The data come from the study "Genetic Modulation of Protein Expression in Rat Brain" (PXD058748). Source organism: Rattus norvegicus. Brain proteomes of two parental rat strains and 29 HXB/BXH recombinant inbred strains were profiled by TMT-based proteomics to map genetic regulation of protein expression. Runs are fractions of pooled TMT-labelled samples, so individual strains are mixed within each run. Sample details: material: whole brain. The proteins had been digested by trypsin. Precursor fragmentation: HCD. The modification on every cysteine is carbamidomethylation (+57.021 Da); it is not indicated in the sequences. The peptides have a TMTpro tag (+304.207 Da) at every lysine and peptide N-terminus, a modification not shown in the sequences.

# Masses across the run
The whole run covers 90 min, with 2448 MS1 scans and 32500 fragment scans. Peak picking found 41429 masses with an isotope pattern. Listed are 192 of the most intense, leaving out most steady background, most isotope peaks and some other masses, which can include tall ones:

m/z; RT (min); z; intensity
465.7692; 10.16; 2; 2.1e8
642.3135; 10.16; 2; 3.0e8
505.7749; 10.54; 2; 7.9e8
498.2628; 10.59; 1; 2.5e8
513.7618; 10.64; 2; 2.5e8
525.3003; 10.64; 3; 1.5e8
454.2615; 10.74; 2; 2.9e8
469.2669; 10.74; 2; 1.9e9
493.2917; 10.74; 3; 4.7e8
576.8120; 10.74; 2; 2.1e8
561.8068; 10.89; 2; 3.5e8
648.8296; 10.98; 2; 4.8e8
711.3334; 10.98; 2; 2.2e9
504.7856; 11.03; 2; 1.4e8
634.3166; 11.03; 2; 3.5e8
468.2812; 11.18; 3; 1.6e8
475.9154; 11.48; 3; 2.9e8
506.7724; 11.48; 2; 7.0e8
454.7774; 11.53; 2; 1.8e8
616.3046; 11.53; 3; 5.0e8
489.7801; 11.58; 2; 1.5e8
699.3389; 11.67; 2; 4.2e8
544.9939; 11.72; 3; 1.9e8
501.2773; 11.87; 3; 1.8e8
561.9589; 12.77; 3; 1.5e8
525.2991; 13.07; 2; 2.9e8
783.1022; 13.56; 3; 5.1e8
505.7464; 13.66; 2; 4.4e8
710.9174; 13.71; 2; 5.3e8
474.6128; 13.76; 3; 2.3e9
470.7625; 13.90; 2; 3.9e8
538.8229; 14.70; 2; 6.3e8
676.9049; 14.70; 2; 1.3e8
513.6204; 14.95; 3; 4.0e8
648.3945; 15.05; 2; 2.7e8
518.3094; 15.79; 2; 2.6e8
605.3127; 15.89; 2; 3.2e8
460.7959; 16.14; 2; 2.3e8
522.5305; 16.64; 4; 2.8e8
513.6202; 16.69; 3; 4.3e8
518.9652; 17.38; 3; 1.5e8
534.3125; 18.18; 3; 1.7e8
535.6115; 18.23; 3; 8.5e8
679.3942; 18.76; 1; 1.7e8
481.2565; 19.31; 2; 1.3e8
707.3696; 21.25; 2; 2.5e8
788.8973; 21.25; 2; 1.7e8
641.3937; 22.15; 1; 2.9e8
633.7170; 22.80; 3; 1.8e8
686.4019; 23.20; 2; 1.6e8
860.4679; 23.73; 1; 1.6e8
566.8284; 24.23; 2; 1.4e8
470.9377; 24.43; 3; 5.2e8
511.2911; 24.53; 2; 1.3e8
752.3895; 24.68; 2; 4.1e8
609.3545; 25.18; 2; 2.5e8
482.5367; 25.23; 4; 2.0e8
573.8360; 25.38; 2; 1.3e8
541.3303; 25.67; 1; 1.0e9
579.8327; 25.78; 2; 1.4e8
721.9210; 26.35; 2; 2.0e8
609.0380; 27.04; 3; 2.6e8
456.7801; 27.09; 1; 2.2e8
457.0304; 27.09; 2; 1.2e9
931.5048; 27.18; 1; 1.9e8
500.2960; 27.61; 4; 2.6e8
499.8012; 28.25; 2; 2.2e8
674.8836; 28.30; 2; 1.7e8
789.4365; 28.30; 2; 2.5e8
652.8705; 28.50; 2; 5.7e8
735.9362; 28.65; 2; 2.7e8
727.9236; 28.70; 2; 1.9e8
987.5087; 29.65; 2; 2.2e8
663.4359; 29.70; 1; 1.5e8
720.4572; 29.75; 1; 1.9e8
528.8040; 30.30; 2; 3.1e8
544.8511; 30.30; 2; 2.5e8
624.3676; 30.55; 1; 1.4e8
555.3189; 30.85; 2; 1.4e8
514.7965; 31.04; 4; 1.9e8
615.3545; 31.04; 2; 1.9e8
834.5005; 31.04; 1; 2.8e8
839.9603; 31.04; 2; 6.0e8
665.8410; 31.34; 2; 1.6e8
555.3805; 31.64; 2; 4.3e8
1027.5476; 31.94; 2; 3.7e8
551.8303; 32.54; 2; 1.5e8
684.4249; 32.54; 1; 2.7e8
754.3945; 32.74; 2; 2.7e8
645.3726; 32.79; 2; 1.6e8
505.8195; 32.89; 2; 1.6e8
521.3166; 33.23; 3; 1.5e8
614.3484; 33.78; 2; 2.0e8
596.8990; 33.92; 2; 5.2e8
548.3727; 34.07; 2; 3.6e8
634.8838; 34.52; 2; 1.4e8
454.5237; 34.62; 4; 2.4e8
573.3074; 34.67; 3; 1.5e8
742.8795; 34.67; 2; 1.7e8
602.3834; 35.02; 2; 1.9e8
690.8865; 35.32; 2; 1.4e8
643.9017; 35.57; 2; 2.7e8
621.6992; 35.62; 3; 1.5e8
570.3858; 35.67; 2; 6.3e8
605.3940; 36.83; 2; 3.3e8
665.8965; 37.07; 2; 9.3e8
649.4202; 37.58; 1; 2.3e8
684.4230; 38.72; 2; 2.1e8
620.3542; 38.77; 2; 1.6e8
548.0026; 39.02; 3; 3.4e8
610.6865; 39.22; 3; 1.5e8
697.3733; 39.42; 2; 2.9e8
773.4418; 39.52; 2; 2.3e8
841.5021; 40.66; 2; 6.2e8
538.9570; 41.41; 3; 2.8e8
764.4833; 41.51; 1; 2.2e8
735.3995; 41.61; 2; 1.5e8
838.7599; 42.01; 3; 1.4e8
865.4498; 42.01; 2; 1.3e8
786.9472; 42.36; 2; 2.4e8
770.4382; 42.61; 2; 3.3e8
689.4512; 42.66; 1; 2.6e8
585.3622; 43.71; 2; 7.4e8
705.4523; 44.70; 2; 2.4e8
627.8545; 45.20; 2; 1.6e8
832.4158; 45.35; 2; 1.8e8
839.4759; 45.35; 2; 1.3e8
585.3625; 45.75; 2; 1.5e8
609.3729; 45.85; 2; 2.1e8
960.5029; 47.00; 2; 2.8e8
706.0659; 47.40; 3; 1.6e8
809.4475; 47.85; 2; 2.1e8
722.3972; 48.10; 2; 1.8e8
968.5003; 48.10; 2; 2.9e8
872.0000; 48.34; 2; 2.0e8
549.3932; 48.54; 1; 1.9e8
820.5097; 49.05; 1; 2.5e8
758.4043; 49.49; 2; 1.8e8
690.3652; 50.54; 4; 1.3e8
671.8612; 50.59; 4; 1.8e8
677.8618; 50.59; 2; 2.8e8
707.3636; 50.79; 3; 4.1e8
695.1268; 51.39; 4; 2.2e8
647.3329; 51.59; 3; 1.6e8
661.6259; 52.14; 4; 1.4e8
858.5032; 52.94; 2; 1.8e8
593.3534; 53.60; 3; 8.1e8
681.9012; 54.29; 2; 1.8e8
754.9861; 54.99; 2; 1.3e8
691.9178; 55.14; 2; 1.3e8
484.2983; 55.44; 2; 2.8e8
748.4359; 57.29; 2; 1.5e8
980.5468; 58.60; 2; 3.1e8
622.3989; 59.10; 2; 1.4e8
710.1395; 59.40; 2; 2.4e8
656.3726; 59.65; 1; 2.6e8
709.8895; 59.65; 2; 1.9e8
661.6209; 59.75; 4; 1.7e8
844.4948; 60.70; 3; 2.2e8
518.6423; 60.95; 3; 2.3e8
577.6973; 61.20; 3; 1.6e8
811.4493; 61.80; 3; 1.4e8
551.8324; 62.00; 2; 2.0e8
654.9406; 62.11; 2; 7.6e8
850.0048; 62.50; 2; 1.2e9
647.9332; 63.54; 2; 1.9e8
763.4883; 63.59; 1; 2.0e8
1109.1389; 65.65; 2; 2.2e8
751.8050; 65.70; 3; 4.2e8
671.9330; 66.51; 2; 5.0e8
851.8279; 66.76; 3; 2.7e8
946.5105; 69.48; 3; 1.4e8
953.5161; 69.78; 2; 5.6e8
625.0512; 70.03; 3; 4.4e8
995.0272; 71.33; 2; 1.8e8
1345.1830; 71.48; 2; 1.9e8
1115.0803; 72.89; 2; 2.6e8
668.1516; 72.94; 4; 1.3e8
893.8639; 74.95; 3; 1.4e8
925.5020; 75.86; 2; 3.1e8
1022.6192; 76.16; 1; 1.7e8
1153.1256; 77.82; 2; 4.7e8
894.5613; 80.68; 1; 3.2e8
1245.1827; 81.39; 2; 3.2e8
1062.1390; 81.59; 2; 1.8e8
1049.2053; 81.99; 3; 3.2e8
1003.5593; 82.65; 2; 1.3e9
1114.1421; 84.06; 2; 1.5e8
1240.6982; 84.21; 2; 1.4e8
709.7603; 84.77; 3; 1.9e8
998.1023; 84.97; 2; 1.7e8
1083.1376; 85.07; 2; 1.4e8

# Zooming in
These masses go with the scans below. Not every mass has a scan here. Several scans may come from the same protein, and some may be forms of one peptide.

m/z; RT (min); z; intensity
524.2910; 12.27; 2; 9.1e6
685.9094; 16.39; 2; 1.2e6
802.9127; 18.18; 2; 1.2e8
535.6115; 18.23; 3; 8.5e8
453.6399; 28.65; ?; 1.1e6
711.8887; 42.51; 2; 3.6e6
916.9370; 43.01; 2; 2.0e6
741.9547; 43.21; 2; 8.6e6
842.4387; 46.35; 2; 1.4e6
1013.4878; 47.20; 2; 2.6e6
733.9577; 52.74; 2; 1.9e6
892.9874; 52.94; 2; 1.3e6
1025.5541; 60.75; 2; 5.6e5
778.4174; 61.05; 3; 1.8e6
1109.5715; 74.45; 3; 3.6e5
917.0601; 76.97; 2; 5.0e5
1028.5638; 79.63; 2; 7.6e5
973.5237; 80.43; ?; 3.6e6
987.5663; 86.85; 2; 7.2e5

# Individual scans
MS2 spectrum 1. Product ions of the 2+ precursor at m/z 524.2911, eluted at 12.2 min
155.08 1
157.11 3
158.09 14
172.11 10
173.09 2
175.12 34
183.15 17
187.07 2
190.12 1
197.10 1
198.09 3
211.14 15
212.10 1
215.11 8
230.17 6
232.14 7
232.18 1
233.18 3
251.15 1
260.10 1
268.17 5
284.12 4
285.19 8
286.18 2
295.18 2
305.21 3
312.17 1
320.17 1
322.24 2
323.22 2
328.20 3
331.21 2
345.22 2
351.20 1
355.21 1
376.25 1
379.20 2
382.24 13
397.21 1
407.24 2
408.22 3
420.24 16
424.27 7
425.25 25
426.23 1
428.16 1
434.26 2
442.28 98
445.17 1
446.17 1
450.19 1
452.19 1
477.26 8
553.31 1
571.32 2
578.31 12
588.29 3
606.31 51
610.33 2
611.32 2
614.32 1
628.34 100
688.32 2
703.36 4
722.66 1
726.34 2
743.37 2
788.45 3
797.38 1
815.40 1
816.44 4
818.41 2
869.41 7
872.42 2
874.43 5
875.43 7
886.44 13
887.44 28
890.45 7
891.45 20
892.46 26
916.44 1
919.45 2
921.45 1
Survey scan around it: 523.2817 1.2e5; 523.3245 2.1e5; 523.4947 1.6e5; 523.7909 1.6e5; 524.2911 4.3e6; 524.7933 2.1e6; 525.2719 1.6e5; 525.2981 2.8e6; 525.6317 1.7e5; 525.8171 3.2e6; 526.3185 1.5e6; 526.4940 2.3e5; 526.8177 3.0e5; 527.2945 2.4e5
Assignment: DGEPGLR
How sure: uncertain
Other contenders: DGEPLGR - outside chance
The peaks leave doubt about the order of one residue pair.
Protein: Collagen type XXII alpha 1 chain (Col22a1, F1M897), if the peptide is right
Fragment matches, assuming the first:
y6	628.34
y4	442.28
b3	606.31
y1	175.12
y4-NH3	425.25
b1	420.24
y1-NH3	158.09
a3	578.31
b2	477.26
y4-H2O	424.27
int. PGL	268.17
b4	703.36
int. GEP	284.12
y3-NH3	328.20
y1-H2O	157.11
whole tag	305.21
b3-H2O	588.29
y3	345.22
y6-H2O	610.33
int. GE	187.07
y6-NH3	611.32
y5	571.32
y5-H2O	553.31
int. EPGL	397.21
int. PG	155.08

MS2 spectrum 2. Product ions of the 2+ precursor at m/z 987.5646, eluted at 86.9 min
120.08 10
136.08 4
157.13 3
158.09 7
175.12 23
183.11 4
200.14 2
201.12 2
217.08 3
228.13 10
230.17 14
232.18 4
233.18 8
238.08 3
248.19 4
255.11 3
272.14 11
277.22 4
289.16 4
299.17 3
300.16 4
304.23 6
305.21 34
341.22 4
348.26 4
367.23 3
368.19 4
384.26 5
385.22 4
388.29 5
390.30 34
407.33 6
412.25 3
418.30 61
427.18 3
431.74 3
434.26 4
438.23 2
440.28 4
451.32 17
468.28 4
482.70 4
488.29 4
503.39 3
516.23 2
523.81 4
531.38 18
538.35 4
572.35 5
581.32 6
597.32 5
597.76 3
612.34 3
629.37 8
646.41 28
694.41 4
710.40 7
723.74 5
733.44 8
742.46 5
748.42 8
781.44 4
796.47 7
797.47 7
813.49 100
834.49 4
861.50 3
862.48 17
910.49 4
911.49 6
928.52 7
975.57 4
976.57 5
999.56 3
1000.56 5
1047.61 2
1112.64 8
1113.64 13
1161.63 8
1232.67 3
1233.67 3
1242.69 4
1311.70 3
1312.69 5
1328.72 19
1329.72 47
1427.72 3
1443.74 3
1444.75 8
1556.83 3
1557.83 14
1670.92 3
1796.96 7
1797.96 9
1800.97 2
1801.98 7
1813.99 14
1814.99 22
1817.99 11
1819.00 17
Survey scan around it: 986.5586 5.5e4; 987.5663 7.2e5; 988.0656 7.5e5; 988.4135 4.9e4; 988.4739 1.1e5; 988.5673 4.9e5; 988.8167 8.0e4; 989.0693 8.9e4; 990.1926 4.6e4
Assignment: LLDSELADALGGLLNR
How sure: secure
Protein: Methionine--tRNA ligase, mitochondrial (Mars2, D4A9V7)
Fragment matches:
y8	813.49
b1	418.30
whole tag	305.21
a1	390.30
b3	646.41
y1	175.12
y13	1328.72
b2	531.38
b5	862.48
y2-NH3	272.14
int. LN	228.13
y6	629.37
y11	1112.64
b4	733.44
b8	1161.63
y8-NH3 isotope	797.47
y9	928.52
y8-NH3	796.47
y1-NH3	158.09
y9-NH3	911.49
b6 isotope	976.57
y5	572.35
y7	742.46
b6	975.57
int. LLN	341.22
a5	834.49
y3-NH3	385.22
y2	289.16
int. LAD	300.16
y13-NH3	1311.70
y6-NH3	612.34
y14	1443.74
a2	503.39
b9 isotope	1233.67
y15	1556.83
y10	999.56
int. ALGG	299.17
b9	1232.67
int. SE	217.08
int. LN-CO	200.14

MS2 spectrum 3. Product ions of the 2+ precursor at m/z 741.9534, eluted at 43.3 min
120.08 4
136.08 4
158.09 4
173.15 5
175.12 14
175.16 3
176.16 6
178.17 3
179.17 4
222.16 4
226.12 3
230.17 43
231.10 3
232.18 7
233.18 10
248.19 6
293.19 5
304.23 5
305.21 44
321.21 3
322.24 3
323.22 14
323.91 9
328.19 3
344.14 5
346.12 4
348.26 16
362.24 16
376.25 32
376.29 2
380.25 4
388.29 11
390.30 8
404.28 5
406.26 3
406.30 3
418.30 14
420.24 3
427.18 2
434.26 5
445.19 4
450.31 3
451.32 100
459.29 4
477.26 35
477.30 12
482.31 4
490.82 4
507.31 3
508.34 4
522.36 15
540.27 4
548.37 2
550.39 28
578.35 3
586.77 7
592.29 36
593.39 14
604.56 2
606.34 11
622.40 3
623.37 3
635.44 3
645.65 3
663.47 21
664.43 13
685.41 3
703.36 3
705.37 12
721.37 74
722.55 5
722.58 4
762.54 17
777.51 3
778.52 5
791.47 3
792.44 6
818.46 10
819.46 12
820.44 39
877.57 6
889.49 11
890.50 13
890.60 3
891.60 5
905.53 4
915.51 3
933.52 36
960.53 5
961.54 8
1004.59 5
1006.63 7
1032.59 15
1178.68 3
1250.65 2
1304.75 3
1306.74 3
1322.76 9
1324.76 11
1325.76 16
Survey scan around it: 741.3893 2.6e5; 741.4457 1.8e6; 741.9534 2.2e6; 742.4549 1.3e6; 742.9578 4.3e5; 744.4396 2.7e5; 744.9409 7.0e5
Assignment: ATEDVLVK
How sure: secure
Protein: Calsyntenin-1 (Clstn1, A6IUB8)
Fragment matches:
y1	451.32
b4	721.37
whole tag	305.21
b5	820.44
b6	933.52
b1	376.25
y2	550.39
y3	663.47
y4	762.54
a1	348.26
b7	1032.59
b2	477.30
b3	606.34
a5	792.44
y5	877.57
int. EDV	344.14
a7	1004.59
a6	905.53
int. TEDV	445.19
int. TED	346.12
b2-H2O	459.29
b6-H2O	915.51
int. TE	231.10
b4-H2O	703.36
int. DVL	328.19
a3	578.35

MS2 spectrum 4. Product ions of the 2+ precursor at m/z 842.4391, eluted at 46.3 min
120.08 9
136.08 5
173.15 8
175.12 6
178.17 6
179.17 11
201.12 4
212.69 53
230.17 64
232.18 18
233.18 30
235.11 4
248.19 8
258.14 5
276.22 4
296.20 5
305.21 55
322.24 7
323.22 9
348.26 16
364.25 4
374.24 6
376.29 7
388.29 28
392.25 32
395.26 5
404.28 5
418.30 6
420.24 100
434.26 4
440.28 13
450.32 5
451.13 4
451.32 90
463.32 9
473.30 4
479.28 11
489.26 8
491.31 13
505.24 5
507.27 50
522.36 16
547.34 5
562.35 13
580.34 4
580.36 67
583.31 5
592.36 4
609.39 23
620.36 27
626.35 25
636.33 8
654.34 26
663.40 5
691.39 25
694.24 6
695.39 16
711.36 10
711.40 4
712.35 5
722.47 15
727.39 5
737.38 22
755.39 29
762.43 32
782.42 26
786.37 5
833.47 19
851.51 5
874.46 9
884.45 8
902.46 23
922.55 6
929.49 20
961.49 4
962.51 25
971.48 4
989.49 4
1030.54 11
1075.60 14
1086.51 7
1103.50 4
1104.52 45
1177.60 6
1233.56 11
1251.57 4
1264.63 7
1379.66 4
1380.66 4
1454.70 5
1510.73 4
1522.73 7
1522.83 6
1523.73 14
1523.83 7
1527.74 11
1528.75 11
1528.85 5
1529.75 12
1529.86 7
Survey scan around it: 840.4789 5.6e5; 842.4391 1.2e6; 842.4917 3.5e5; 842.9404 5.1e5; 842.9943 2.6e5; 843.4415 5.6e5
Assignment: DSFTFSDEK
How sure: secure
Protein: Regulator of cell cycle RGCC (Rgcc, Q9Z2P4)
Fragment matches:
b1	420.24
y1	451.32
y2	580.36
whole tag	305.21
b2	507.27
b7	1104.52
a1	392.25
b4	755.39
y4	782.42
b3	654.34
a3	626.35
b5	902.46
b4-H2O	737.38
y5	929.49
y3	695.39
y2-H2O	562.35
a2	479.28
b8	1233.56
y6	1030.54
F immonium	120.08
a5	874.46
b2-H2O	489.26
b3-H2O	636.33
b5-H2O	884.45
y8	1264.63
b7-H2O	1086.51
y7	1177.60
a4	727.39
b6	989.49
int. SF	235.11
b6-H2O	971.48
a6	961.49
Probably mixed in: SVEAAAELSAK, charge 2, m/z 842.49; its peaks: b2 491.31, y2 522.36, y3 609.39, b3 620.36, b4 691.39, y4 722.47, b5 762.43, b6 833.47, y5 851.51, y6 922.55, b7 962.51, b8 1075.60

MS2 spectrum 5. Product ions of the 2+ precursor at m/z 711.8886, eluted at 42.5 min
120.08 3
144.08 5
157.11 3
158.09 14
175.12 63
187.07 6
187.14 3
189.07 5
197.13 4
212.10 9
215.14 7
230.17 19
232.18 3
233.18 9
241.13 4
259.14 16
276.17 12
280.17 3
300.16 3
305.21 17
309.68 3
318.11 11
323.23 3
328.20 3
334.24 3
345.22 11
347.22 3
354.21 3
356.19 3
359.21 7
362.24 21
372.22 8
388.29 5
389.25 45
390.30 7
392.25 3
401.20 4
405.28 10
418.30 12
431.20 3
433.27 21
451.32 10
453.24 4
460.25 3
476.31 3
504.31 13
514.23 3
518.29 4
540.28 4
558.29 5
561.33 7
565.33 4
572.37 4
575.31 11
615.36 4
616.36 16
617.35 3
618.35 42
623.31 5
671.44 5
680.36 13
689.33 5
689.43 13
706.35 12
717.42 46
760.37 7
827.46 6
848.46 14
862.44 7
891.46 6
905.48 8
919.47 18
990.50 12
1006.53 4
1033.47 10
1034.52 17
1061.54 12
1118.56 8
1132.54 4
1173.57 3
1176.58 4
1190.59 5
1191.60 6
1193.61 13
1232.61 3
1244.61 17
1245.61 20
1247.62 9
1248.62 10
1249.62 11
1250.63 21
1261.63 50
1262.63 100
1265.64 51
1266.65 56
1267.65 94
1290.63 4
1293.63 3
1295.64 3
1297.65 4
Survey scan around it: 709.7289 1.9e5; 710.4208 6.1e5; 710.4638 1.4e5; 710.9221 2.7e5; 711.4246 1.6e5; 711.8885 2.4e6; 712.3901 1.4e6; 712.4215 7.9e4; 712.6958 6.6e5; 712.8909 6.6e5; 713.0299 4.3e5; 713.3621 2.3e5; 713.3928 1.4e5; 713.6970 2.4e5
Assignment: GAAGGVMGELTR
How sure: secure
Protein: Syntaxin binding protein 5L (Stxbp5l, D3ZU84)
Fragment matches:
y1	175.12
b6	717.42
y3	389.25
b5	618.35
b1	362.24
b2	433.27
y9	919.47
b9	1034.52
whole tag	305.21
y2-NH3	259.14
y1-NH3	158.09
b7	848.46
a6	689.43
b3	504.31
y10	990.50
y6	706.35
y11	1061.54
y2	276.17
y5	575.31
int. MGE	318.11
a2	405.28
b8	905.48
y3-NH3	372.22
y8	862.44
b4	561.33
y6-NH3	689.33
y5-NH3	558.29
y4	518.29
a9	1006.53
int. GELT	401.20
a1	334.24
int. GEL	300.16
a3	476.31
y1-H2O	157.11
int. MGEL	431.20
Probably mixed in: IM(+15.99)DPNIVGSEHYDVAR, charge 3, m/z 712.70; its peaks: y3 345.22, y4 460.25, b2 565.33, y5 623.31, b3 680.36, y6 760.37, b5 891.46, y9 1033.47, y10 1132.54

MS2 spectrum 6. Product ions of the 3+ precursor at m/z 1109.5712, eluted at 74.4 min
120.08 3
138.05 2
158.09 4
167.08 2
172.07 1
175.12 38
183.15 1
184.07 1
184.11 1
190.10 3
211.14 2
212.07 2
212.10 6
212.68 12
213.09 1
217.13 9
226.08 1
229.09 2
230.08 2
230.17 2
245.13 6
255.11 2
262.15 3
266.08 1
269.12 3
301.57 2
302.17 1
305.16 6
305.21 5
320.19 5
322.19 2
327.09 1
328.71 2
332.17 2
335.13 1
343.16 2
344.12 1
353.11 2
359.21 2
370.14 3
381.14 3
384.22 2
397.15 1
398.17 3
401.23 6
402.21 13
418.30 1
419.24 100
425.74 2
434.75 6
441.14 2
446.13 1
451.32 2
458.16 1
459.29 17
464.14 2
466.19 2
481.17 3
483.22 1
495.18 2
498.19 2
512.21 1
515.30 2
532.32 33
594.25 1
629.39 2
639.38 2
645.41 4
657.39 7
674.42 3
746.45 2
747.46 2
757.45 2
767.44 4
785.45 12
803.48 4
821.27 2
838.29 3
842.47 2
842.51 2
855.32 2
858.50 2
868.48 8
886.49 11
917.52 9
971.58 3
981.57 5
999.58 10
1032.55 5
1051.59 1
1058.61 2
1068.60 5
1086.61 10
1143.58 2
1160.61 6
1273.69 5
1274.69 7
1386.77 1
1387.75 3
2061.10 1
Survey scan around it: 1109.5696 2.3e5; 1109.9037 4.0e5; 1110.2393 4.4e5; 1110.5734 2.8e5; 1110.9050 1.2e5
Assignment: PGPTQTLSPNGENNNDIIQDNGTIIPFR
How sure: secure
Protein: Microtubule-associated protein RP/EB family member 2 (Mapre2, Q3B8Q0)
Fragment matches:
y3	419.24
y1	175.12
y4	532.32
b2	459.29
y3-NH3	402.21
b5	785.45
b6	886.49
b8	1086.61
b7	999.58
int. PF-CO	217.13
y8	917.52
b6-H2O	868.48
b4	657.39
y11 isotope	1274.69
y10	1160.61
int. PF	245.13
y3-H2O	401.23
int. PN	212.10
y2-NH3	305.16
whole tag	305.21
b7-H2O	981.57
y9	1032.55
b8-H2O	1068.60
y11	1273.69
y5	645.41
y7	803.48
y1-NH3	158.09
b5-H2O	767.44
int. PNGE	398.17
a7	971.58
F immonium	120.08
int. PNG	269.12
int. ND	230.08
y10-NH3	1143.58
y2	322.19
int. NN	229.09
a4	629.39
int. IP	211.14
b4-H2O	639.38
int. NDI	343.16
y4-NH3	515.30
a6	858.50
a5	757.45
a8	1058.61
y6	746.45
int. NG	172.07
y12	1386.77
int. PN-CO	184.11
int. IP-CO	183.15
int. NNND	458.16
int. NND	344.12
int. TLS	302.17
int. PNGEN	512.21

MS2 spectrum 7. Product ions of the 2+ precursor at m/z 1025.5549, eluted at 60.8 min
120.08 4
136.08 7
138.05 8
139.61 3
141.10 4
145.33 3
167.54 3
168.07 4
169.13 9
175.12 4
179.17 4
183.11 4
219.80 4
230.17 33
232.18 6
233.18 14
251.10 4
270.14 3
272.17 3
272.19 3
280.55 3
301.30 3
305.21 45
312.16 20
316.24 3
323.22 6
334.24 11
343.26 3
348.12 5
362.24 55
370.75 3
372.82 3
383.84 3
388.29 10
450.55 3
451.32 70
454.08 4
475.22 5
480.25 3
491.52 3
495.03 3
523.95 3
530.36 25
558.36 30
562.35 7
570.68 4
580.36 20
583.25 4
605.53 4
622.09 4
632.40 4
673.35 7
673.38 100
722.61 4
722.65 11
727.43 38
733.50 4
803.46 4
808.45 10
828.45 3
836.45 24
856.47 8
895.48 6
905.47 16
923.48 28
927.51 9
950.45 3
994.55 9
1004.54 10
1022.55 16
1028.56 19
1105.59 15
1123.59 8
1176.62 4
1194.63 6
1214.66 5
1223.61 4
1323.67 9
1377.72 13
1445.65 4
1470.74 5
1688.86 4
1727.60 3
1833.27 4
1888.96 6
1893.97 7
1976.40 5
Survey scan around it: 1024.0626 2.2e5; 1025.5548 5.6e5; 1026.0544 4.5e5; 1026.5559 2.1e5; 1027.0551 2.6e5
Assignment: GPVDYSVTAEFEK
How sure: secure
Protein: GPALPP motifs-containing protein 1 (Gpalpp1, Q4V893)
Fragment matches:
b4	673.38
y1	451.32
b1	362.24
whole tag	305.21
y3	727.43
b3	558.36
b6	923.48
a3	530.36
b5	836.45
y2	580.36
int. PVD	312.16
y6	1028.56
b7	1022.55
b6-H2O	905.47
b8-H2O	1105.59
y9	1377.72
a1	334.24
a5	808.45
b7-H2O	1004.54
b10	1323.67
a7	994.55
y5	927.51
b8	1123.59
y4	856.47
Y immonium	136.08
y2-H2O	562.35
a6	895.48
b9	1194.63
y8	1214.66
b11	1470.74
int. PVDY	475.22
y12	1688.86
b9-H2O	1176.62
int. YS	251.10
F immonium	120.08

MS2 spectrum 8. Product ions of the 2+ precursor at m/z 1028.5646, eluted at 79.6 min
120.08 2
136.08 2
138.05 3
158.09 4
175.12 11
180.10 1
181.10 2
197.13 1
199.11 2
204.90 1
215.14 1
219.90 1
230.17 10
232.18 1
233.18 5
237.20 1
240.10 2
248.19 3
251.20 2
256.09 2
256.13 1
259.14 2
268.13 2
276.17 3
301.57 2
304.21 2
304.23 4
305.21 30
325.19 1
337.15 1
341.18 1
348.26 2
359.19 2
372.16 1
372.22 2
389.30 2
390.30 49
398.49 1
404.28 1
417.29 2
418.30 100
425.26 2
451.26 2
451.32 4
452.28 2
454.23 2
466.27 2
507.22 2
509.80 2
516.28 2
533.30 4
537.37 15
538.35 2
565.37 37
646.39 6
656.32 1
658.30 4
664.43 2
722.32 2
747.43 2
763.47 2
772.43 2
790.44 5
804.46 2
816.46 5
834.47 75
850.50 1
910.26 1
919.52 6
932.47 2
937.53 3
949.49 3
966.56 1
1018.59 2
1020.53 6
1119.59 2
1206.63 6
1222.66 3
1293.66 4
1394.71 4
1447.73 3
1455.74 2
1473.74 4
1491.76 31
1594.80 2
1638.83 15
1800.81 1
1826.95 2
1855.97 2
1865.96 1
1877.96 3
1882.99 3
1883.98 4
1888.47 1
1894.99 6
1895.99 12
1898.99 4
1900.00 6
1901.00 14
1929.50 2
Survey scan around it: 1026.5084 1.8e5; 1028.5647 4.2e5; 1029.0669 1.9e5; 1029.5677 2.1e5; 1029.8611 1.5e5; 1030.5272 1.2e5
Assignment: LFPTSSVADSTLGSLTR
How sure: secure
Protein: Regulating synaptic membrane exocytosis 3, isoform CRA_a (Rims3, A6IRZ7)
Fragment matches:
b1	418.30
y8	834.47
a1	390.30
b2	565.37
y15	1491.76
whole tag	305.21
a2	537.37
y16	1638.83
y1	175.12
y6	646.39
y12	1206.63
y10	1020.53
b6-H2O	919.52
y8-H2O	816.46
y15-H2O	1473.74
y1-NH3	158.09
y14	1394.71
y13	1293.66
y5	533.30
y9	949.49
y2	276.17
b9	1222.66
b6	937.53
y11	1119.59
y7	747.43
int. PT	199.11
y3-NH3	372.22
F immonium	120.08
y9-NH3	932.47
y2-NH3	259.14
b4	763.47
b7-H2O	1018.59
y5-NH3	516.28
int. STLG	359.19
int. PT-H2O	181.10
b5	850.50
int. TL	215.14
int. TL-H2O	197.13

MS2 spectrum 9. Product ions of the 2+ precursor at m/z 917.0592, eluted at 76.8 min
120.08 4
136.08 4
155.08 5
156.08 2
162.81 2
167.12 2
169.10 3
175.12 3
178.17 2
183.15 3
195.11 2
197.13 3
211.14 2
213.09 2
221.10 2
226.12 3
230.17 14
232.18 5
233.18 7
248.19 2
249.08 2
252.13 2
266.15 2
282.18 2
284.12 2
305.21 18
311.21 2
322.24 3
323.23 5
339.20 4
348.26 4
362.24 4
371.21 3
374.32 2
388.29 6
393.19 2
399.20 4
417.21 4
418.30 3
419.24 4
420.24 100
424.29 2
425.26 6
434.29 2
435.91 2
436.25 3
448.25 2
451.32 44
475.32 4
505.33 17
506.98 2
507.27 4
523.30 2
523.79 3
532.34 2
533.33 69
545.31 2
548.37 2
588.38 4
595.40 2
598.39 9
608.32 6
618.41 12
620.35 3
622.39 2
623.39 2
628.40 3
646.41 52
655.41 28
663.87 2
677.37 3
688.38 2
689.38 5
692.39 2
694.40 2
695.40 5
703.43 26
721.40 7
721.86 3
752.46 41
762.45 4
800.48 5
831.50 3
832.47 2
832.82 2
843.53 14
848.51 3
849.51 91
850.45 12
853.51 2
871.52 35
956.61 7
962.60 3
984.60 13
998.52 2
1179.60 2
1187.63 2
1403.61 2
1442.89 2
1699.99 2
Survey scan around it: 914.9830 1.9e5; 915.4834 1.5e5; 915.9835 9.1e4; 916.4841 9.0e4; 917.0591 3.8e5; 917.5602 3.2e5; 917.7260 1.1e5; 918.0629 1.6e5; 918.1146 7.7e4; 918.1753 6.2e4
Assignment: DLIGPALPPGFK
How sure: secure
Protein: GPALPP motifs-containing protein 1 (Gpalpp1, Q4V893)
Fragment matches:
b1	420.24
y5	849.51
b2	533.33
b3	646.41
y1	451.32
y4	752.46
b6	871.52
y3	655.41
b4	703.43
whole tag	305.21
a2	505.33
a6	843.53
b7	984.60
a3	618.41
y2	598.39
a7	956.61
int. GP	155.08
b5	800.48
int. PPGF	399.20
F immonium	120.08
int. IGPA	339.20
int. GPA	226.12
int. PA	169.10
b3-H2O	628.40
y6	962.60
int. LP-CO	183.15
y1-NH3	434.29
int. LP	211.14
int. PPG	252.13
b6-H2O	853.51
int. PAL	282.18
int. PP	195.11
int. PP-CO	167.12

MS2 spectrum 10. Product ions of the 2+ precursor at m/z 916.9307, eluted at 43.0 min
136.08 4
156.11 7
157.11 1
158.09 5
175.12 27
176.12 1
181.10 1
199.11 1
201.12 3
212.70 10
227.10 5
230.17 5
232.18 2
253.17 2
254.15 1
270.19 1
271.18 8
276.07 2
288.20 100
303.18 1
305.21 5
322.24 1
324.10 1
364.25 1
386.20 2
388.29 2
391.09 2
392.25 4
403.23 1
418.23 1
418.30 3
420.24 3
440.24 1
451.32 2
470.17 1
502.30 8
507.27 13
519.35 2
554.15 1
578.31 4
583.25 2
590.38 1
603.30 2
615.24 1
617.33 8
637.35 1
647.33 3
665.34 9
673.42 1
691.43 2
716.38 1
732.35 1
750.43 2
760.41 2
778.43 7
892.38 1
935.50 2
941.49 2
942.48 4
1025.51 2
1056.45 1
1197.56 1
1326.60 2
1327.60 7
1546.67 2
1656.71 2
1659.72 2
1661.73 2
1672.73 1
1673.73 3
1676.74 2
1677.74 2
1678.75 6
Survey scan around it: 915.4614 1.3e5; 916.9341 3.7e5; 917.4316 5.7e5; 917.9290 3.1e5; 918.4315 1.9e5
Assignment: SDASLYCDDVDIR
How sure: probable
Protein: Ras-specific guanine nucleotide-releasing factor 1 (Rasgrf1, P28818)
Fragment matches:
y2	288.20
y1	175.12
b2	507.27
b4	665.34
y2-NH3	271.18
y4	502.30
y5	617.33
b5	778.43
y1-NH3	158.09
whole tag	305.21
b1	392.25
b3	578.31
Y immonium	136.08
int. SL	201.12
b4-H2O	647.33
b6	941.49
b5-H2O	760.41
int. CDD	391.09
a5	750.43
y11	1326.60
int. CD	276.07
y3-NH3	386.20
int. YCDD	554.15
y2-H2O	270.19
y6	732.35
a1	364.25
y3	403.23
y1-H2O	157.11
a4	637.35
y7	892.38
int. YC	324.10

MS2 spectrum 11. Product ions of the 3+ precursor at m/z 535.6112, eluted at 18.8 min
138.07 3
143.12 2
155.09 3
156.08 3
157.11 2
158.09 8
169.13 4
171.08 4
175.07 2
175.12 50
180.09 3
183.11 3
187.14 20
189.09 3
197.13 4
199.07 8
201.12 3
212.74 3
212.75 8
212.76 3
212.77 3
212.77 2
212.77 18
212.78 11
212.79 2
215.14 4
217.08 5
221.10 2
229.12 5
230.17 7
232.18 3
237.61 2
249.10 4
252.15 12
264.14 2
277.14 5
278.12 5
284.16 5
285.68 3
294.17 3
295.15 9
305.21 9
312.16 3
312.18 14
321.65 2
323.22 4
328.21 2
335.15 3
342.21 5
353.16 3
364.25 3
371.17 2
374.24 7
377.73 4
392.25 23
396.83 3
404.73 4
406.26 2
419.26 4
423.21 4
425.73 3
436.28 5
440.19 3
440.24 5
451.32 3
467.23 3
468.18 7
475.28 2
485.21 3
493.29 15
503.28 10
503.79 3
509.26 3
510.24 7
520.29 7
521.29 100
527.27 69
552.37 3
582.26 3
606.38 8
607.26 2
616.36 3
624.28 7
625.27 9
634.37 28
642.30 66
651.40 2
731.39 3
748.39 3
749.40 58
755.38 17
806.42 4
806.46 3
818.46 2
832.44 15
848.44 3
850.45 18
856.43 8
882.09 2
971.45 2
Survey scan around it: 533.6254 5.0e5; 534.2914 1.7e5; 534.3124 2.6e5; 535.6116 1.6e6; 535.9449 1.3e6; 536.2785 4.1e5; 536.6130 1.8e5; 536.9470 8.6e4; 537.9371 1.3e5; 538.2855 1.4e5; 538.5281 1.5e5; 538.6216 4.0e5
Assignment: SELDTIDSQHR
How sure: secure
Protein: Amino acid transporter (Slc1a2, Q8K5B5)
Fragment matches:
b2	521.29
y4	527.27
y5	642.30
b4	749.40
y1	175.12
b3	634.37
b1	392.25
int. TI-CO	187.14
b5	850.45
y6	755.38
b5-H2O	832.44
a2	493.29
y2	312.18
b2-H2O	503.28
y2-NH3	295.15
y5-NH3	625.27
whole tag	305.21
a3	606.38
y1-NH3	158.09
y7	856.43
int. DT-H2O	199.07
y4-NH3	510.24
y5-H2O	624.28
int. DSQH	468.18
int. DT	217.08
int. LD	229.12
y3	440.24
int. TI	215.14
y3-NH3	423.21
int. TI-H2O	197.13
y2-H2O	294.17
int. DT-CO	189.09
int. LD-CO	201.12
b4-H2O	731.39
int. SQH-H2O	335.15
int. SQH	353.16
y4-H2O	509.26
b3-H2O	616.36
a1	364.25
y1-H2O	157.11
y8	971.45
y4 2+	264.14
y5 2+	321.65

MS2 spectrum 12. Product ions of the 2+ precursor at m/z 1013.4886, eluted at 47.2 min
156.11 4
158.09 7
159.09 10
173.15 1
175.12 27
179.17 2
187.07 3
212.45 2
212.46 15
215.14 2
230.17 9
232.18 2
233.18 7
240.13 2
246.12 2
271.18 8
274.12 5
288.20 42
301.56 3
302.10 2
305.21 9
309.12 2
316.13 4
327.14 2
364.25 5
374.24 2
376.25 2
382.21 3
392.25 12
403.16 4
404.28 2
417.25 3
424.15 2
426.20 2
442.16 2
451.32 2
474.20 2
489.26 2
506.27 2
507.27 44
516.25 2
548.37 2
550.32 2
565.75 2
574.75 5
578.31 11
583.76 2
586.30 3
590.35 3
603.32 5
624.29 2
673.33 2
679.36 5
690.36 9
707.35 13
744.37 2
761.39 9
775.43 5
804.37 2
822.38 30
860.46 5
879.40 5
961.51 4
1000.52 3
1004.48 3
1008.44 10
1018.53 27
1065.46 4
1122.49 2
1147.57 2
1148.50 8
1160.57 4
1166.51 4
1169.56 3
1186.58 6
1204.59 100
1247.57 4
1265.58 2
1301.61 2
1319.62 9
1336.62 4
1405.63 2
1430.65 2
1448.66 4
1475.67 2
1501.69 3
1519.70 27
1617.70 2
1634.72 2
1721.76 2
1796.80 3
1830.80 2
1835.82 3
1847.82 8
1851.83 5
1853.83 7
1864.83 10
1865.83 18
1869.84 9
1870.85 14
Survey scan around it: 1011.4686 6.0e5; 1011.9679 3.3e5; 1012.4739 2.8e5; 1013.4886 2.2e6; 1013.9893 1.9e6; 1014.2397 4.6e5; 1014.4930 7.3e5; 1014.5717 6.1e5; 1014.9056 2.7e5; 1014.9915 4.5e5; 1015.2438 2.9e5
Assignment: SDAEDGEGTVASWELR
How sure: secure
Protein: SWI/SNF related, matrix associated, actin dependent regulator of chromatin, subfamily d, member 1 (Smarcd1, D3ZBS9)
Fragment matches:
y11	1204.59
b2	507.27
y2	288.20
b5	822.38
y9	1018.53
y1	175.12
y14	1519.70
b4	707.35
b1	392.25
b3	578.31
W immonium	159.09
b7	1008.44
y12	1319.62
y5	690.36
y6	761.39
whole tag	305.21
y2-NH3	271.18
b9-H2O	1148.50
y1-NH3	158.09
y11-H2O	1186.58
a1	364.25
y4	603.32
b6	879.40
y7	860.46
int. SW	274.12
a4	679.36
b9	1166.51
y8	961.51
int. WE	316.13
b11	1336.62
y13	1448.66
int. SWE	403.16
b8	1065.46
b10-H2O	1247.57
y14-H2O	1501.69
y9-H2O	1000.52
y3	417.25
y4-NH3	586.30
int. DA	187.07
precursor-H2O 2+	1004.48
y15	1634.72
b2-H2O	489.26
b10	1265.58
y10	1147.57
int. ASWE	474.20
y12-H2O	1301.61
b12-H2O	1405.63
b5-H2O	804.37
int. SW-CO	246.12
int. EDG	302.10
y13-H2O	1430.65
a3	550.32
y15-NH3	1617.70
int. SWEL	516.25
y6-NH3	744.37
y5-NH3	673.33

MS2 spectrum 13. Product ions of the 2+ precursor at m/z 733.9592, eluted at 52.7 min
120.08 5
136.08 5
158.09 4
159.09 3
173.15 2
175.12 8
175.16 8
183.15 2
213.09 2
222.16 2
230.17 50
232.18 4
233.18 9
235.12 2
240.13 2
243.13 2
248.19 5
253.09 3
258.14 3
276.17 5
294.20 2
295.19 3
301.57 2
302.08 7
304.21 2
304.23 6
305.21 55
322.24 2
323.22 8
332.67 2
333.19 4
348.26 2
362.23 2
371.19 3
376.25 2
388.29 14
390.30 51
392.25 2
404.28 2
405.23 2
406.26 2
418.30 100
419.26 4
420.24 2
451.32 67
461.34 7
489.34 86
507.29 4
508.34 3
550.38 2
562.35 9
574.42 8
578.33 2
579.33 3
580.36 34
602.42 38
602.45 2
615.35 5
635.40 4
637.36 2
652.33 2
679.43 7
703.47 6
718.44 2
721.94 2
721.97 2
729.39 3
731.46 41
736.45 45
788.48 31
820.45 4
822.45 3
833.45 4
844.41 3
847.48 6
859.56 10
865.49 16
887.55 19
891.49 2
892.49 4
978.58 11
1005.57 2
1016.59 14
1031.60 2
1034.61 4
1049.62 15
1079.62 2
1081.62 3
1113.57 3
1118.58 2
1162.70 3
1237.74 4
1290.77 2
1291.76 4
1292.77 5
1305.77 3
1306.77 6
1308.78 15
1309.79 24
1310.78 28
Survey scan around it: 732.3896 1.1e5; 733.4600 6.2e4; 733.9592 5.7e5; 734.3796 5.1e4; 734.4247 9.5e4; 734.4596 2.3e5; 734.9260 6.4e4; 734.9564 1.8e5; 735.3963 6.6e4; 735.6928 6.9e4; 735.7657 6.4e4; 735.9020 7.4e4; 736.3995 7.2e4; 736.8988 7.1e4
Assignment: LALEGVEK
How sure: secure
Protein: Microtubule-associated protein RP/EB family member 2 (Mapre2, Q3B8Q0)
Fragment matches:
b1	418.30
b2	489.34
y1	451.32
whole tag	305.21
a1	390.30
y4	736.45
b4	731.46
b3	602.42
y2	580.36
b5	788.48
b6	887.55
y5	865.49
y7	1049.62
b7	1016.59
y6	978.58
a6	859.56
y2-H2O	562.35
a3	574.42
a2	461.34
y3	679.43
y5-H2O	847.48
a4	703.47
int. ALEG	371.19
y4-H2O	718.44
y7-H2O	1031.60
int. LE	243.13

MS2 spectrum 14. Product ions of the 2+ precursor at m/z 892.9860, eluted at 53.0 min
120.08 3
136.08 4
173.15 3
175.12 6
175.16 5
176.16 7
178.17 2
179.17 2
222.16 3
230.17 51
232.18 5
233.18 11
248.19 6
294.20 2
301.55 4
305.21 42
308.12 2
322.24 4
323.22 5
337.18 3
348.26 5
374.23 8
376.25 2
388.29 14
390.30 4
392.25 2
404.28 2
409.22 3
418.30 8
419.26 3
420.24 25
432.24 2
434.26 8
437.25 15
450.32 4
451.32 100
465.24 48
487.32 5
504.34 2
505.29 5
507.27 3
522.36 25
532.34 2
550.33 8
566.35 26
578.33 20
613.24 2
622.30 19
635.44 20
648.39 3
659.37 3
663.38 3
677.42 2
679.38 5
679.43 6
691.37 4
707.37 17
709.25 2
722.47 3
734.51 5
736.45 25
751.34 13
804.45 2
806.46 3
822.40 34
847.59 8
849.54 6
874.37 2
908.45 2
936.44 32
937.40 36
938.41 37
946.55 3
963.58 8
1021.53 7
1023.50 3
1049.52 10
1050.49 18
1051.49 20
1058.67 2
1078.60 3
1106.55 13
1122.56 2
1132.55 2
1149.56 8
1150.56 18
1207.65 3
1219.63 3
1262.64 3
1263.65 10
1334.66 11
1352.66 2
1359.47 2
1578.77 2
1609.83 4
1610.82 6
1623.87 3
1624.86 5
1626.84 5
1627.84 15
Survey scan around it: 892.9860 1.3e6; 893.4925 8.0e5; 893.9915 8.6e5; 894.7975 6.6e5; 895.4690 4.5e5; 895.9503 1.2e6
Assignment: CLEDNLGIDK
How sure: secure
Protein: Amino acid transporter (Slc1a2, Q8K5B5)
Fragment matches:
y1	451.32
b1	465.24
whole tag	305.21
b4	822.40
b5	936.44
y2	566.35
y4	736.45
b2	578.33
b3	707.37
a1	437.25
b7	1106.55
b9	1334.66
b6	1049.52
y6	963.58
a2	550.33
a6	1021.53
y3	679.43
y5	849.54
a3	679.38
y7	1078.60
b8	1219.63
y6-NH3	946.55
y8	1207.65
a5	908.45
Probably mixed in: DSDEADLVLAK, charge 2, m/z 892.50; its peaks: b2 507.27, y2 522.36, b3 622.30, y3 635.44, y4 734.51, b4 751.34, y5 847.59, b6 937.40, b7 1050.49, b8 1149.56, b9 1262.64

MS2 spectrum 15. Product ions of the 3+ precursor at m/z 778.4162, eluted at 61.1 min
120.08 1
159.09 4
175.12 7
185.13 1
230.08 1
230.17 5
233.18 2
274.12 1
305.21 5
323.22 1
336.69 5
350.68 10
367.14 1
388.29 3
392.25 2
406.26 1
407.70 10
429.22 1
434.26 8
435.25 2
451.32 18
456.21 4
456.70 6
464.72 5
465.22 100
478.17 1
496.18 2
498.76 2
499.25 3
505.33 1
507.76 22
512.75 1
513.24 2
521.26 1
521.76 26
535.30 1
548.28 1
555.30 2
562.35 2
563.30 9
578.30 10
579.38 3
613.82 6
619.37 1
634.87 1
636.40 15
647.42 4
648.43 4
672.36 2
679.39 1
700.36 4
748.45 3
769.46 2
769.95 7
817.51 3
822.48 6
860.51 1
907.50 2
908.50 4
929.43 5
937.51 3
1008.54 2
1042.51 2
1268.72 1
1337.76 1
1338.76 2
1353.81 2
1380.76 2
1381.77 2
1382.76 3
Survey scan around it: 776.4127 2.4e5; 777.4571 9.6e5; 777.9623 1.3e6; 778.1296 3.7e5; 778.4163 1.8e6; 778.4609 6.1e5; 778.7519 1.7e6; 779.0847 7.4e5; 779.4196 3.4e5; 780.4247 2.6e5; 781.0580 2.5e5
Assignment: EEHNDILAVADWGQK
How sure: secure
Protein: Intraflagellar transport protein 122 homolog (Ift122, A0ABK0LHF1)
Fragment matches:
b5 2+	465.22
b6 2+	521.76
y1	451.32
y3	636.40
b4 2+	407.70
b3 2+	350.68
b7 2+	578.30
b2	563.30
b1	434.26
y4	822.48
b8 2+	613.82
b5-NH3 2+	456.70
whole tag	305.21
b5	929.43
W immonium	159.09
b5-H2O 2+	456.21
b3	700.36
y2	579.38
y5	937.51
y2-NH3	562.35
y6	1008.54
int. EHND	496.18
a3	672.36
b6-NH3 2+	513.24
b6	1042.51
int. HND	367.14
int. ND	230.08
y3-NH3	619.37
a2	535.30
int. LA	185.13
b6-H2O 2+	512.75
a1	406.26

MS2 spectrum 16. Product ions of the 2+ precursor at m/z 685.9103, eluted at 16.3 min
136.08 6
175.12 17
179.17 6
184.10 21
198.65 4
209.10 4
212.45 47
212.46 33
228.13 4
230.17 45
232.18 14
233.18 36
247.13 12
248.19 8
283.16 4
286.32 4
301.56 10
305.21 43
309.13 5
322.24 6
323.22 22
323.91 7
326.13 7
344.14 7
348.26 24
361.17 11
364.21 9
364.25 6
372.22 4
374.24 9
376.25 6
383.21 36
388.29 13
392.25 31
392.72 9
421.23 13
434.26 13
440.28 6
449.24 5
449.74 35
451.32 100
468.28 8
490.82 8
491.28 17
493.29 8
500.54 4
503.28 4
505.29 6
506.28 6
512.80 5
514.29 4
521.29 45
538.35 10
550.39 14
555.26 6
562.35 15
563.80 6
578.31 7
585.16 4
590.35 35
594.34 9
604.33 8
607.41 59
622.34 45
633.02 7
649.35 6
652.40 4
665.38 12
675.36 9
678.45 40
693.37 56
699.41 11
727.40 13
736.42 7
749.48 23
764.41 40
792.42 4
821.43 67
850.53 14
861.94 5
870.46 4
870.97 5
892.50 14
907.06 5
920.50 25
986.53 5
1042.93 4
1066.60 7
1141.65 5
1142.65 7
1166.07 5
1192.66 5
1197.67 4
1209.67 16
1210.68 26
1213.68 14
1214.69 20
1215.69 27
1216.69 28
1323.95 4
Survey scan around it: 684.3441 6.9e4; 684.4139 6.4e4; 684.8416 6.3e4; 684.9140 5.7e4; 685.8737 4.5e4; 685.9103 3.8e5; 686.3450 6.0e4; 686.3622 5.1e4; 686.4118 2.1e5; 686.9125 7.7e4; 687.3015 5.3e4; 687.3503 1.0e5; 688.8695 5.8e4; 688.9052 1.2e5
Assignment: SETAAGVK
How sure: secure
Protein: Exosome complex component 10 (Exosc10, D4A1X2)
Fragment matches:
y1	451.32
b6	821.43
y3	607.41
b4	693.37
b3	622.34
b2	521.29
whole tag	305.21
b5	764.41
y4	678.45
b1	392.25
b7	920.50
y5	749.48
a7	892.50
y6	850.53
y2	550.39
a4	665.38
b4-H2O	675.36
a3	594.34
a2	493.29
b3-H2O	604.33
a5	736.42
a1	364.25
int. AGV	228.13
b2-H2O	503.28

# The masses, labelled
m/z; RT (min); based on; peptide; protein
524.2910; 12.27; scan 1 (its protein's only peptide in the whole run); DGEPGLR (uncertain); Col22a1, if the peptide is right (rests on one peptide)
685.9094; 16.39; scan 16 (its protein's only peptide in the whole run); SETAAGVK; Exosc10 (rests on one peptide)
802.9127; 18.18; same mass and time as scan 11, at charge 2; SELDTIDSQHR; Slc1a2
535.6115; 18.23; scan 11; SELDTIDSQHR; Slc1a2
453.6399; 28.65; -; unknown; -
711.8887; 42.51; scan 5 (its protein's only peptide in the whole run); GAAGGVMGELTR; Stxbp5l (rests on one peptide)
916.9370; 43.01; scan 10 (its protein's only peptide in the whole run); SDASLYCDDVDIR; Rasgrf1 (rests on one peptide)
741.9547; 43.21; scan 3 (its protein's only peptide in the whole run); ATEDVLVK; Clstn1 (rests on one peptide)
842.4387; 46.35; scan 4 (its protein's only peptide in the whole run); DSFTFSDEK; Rgcc (rests on one peptide)
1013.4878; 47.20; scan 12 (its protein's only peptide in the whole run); SDAEDGEGTVASWELR; Smarcd1 (rests on one peptide)
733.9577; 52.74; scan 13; LALEGVEK; Mapre2
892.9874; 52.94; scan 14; CLEDNLGIDK; Slc1a2
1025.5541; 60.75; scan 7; GPVDYSVTAEFEK; Gpalpp1
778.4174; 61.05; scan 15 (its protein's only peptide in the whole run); EEHNDILAVADWGQK; Ift122 (rests on one peptide)
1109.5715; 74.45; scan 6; PGPTQTLSPNGENNNDIIQDNGTIIPFR; Mapre2
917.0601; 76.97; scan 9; DLIGPALPPGFK; Gpalpp1
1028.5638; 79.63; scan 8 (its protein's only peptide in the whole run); LFPTSSVADSTLGSLTR; Rims3 (rests on one peptide)
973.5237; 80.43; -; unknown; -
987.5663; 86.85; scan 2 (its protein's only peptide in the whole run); LLDSELADALGGLLNR; Mars2 (rests on one peptide)

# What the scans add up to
- Scans 6 and 13: 2 peptides of Microtubule-associated protein RP/EB family member 2 (Mapre2, Q3B8Q0). These scans cover residues 2-29 and 255-262 of its 326 residues.
- Scans 7 and 9: 2 peptides of GPALPP motifs-containing protein 1 (Gpalpp1, Q4V893). These scans cover residues 4-15 and 162-174 of its 348 residues.
- Scans 11 and 14: 2 peptides of Amino acid transporter (Slc1a2, Q8K5B5). These scans cover residues 373-382 and 498-508 of its 562 residues.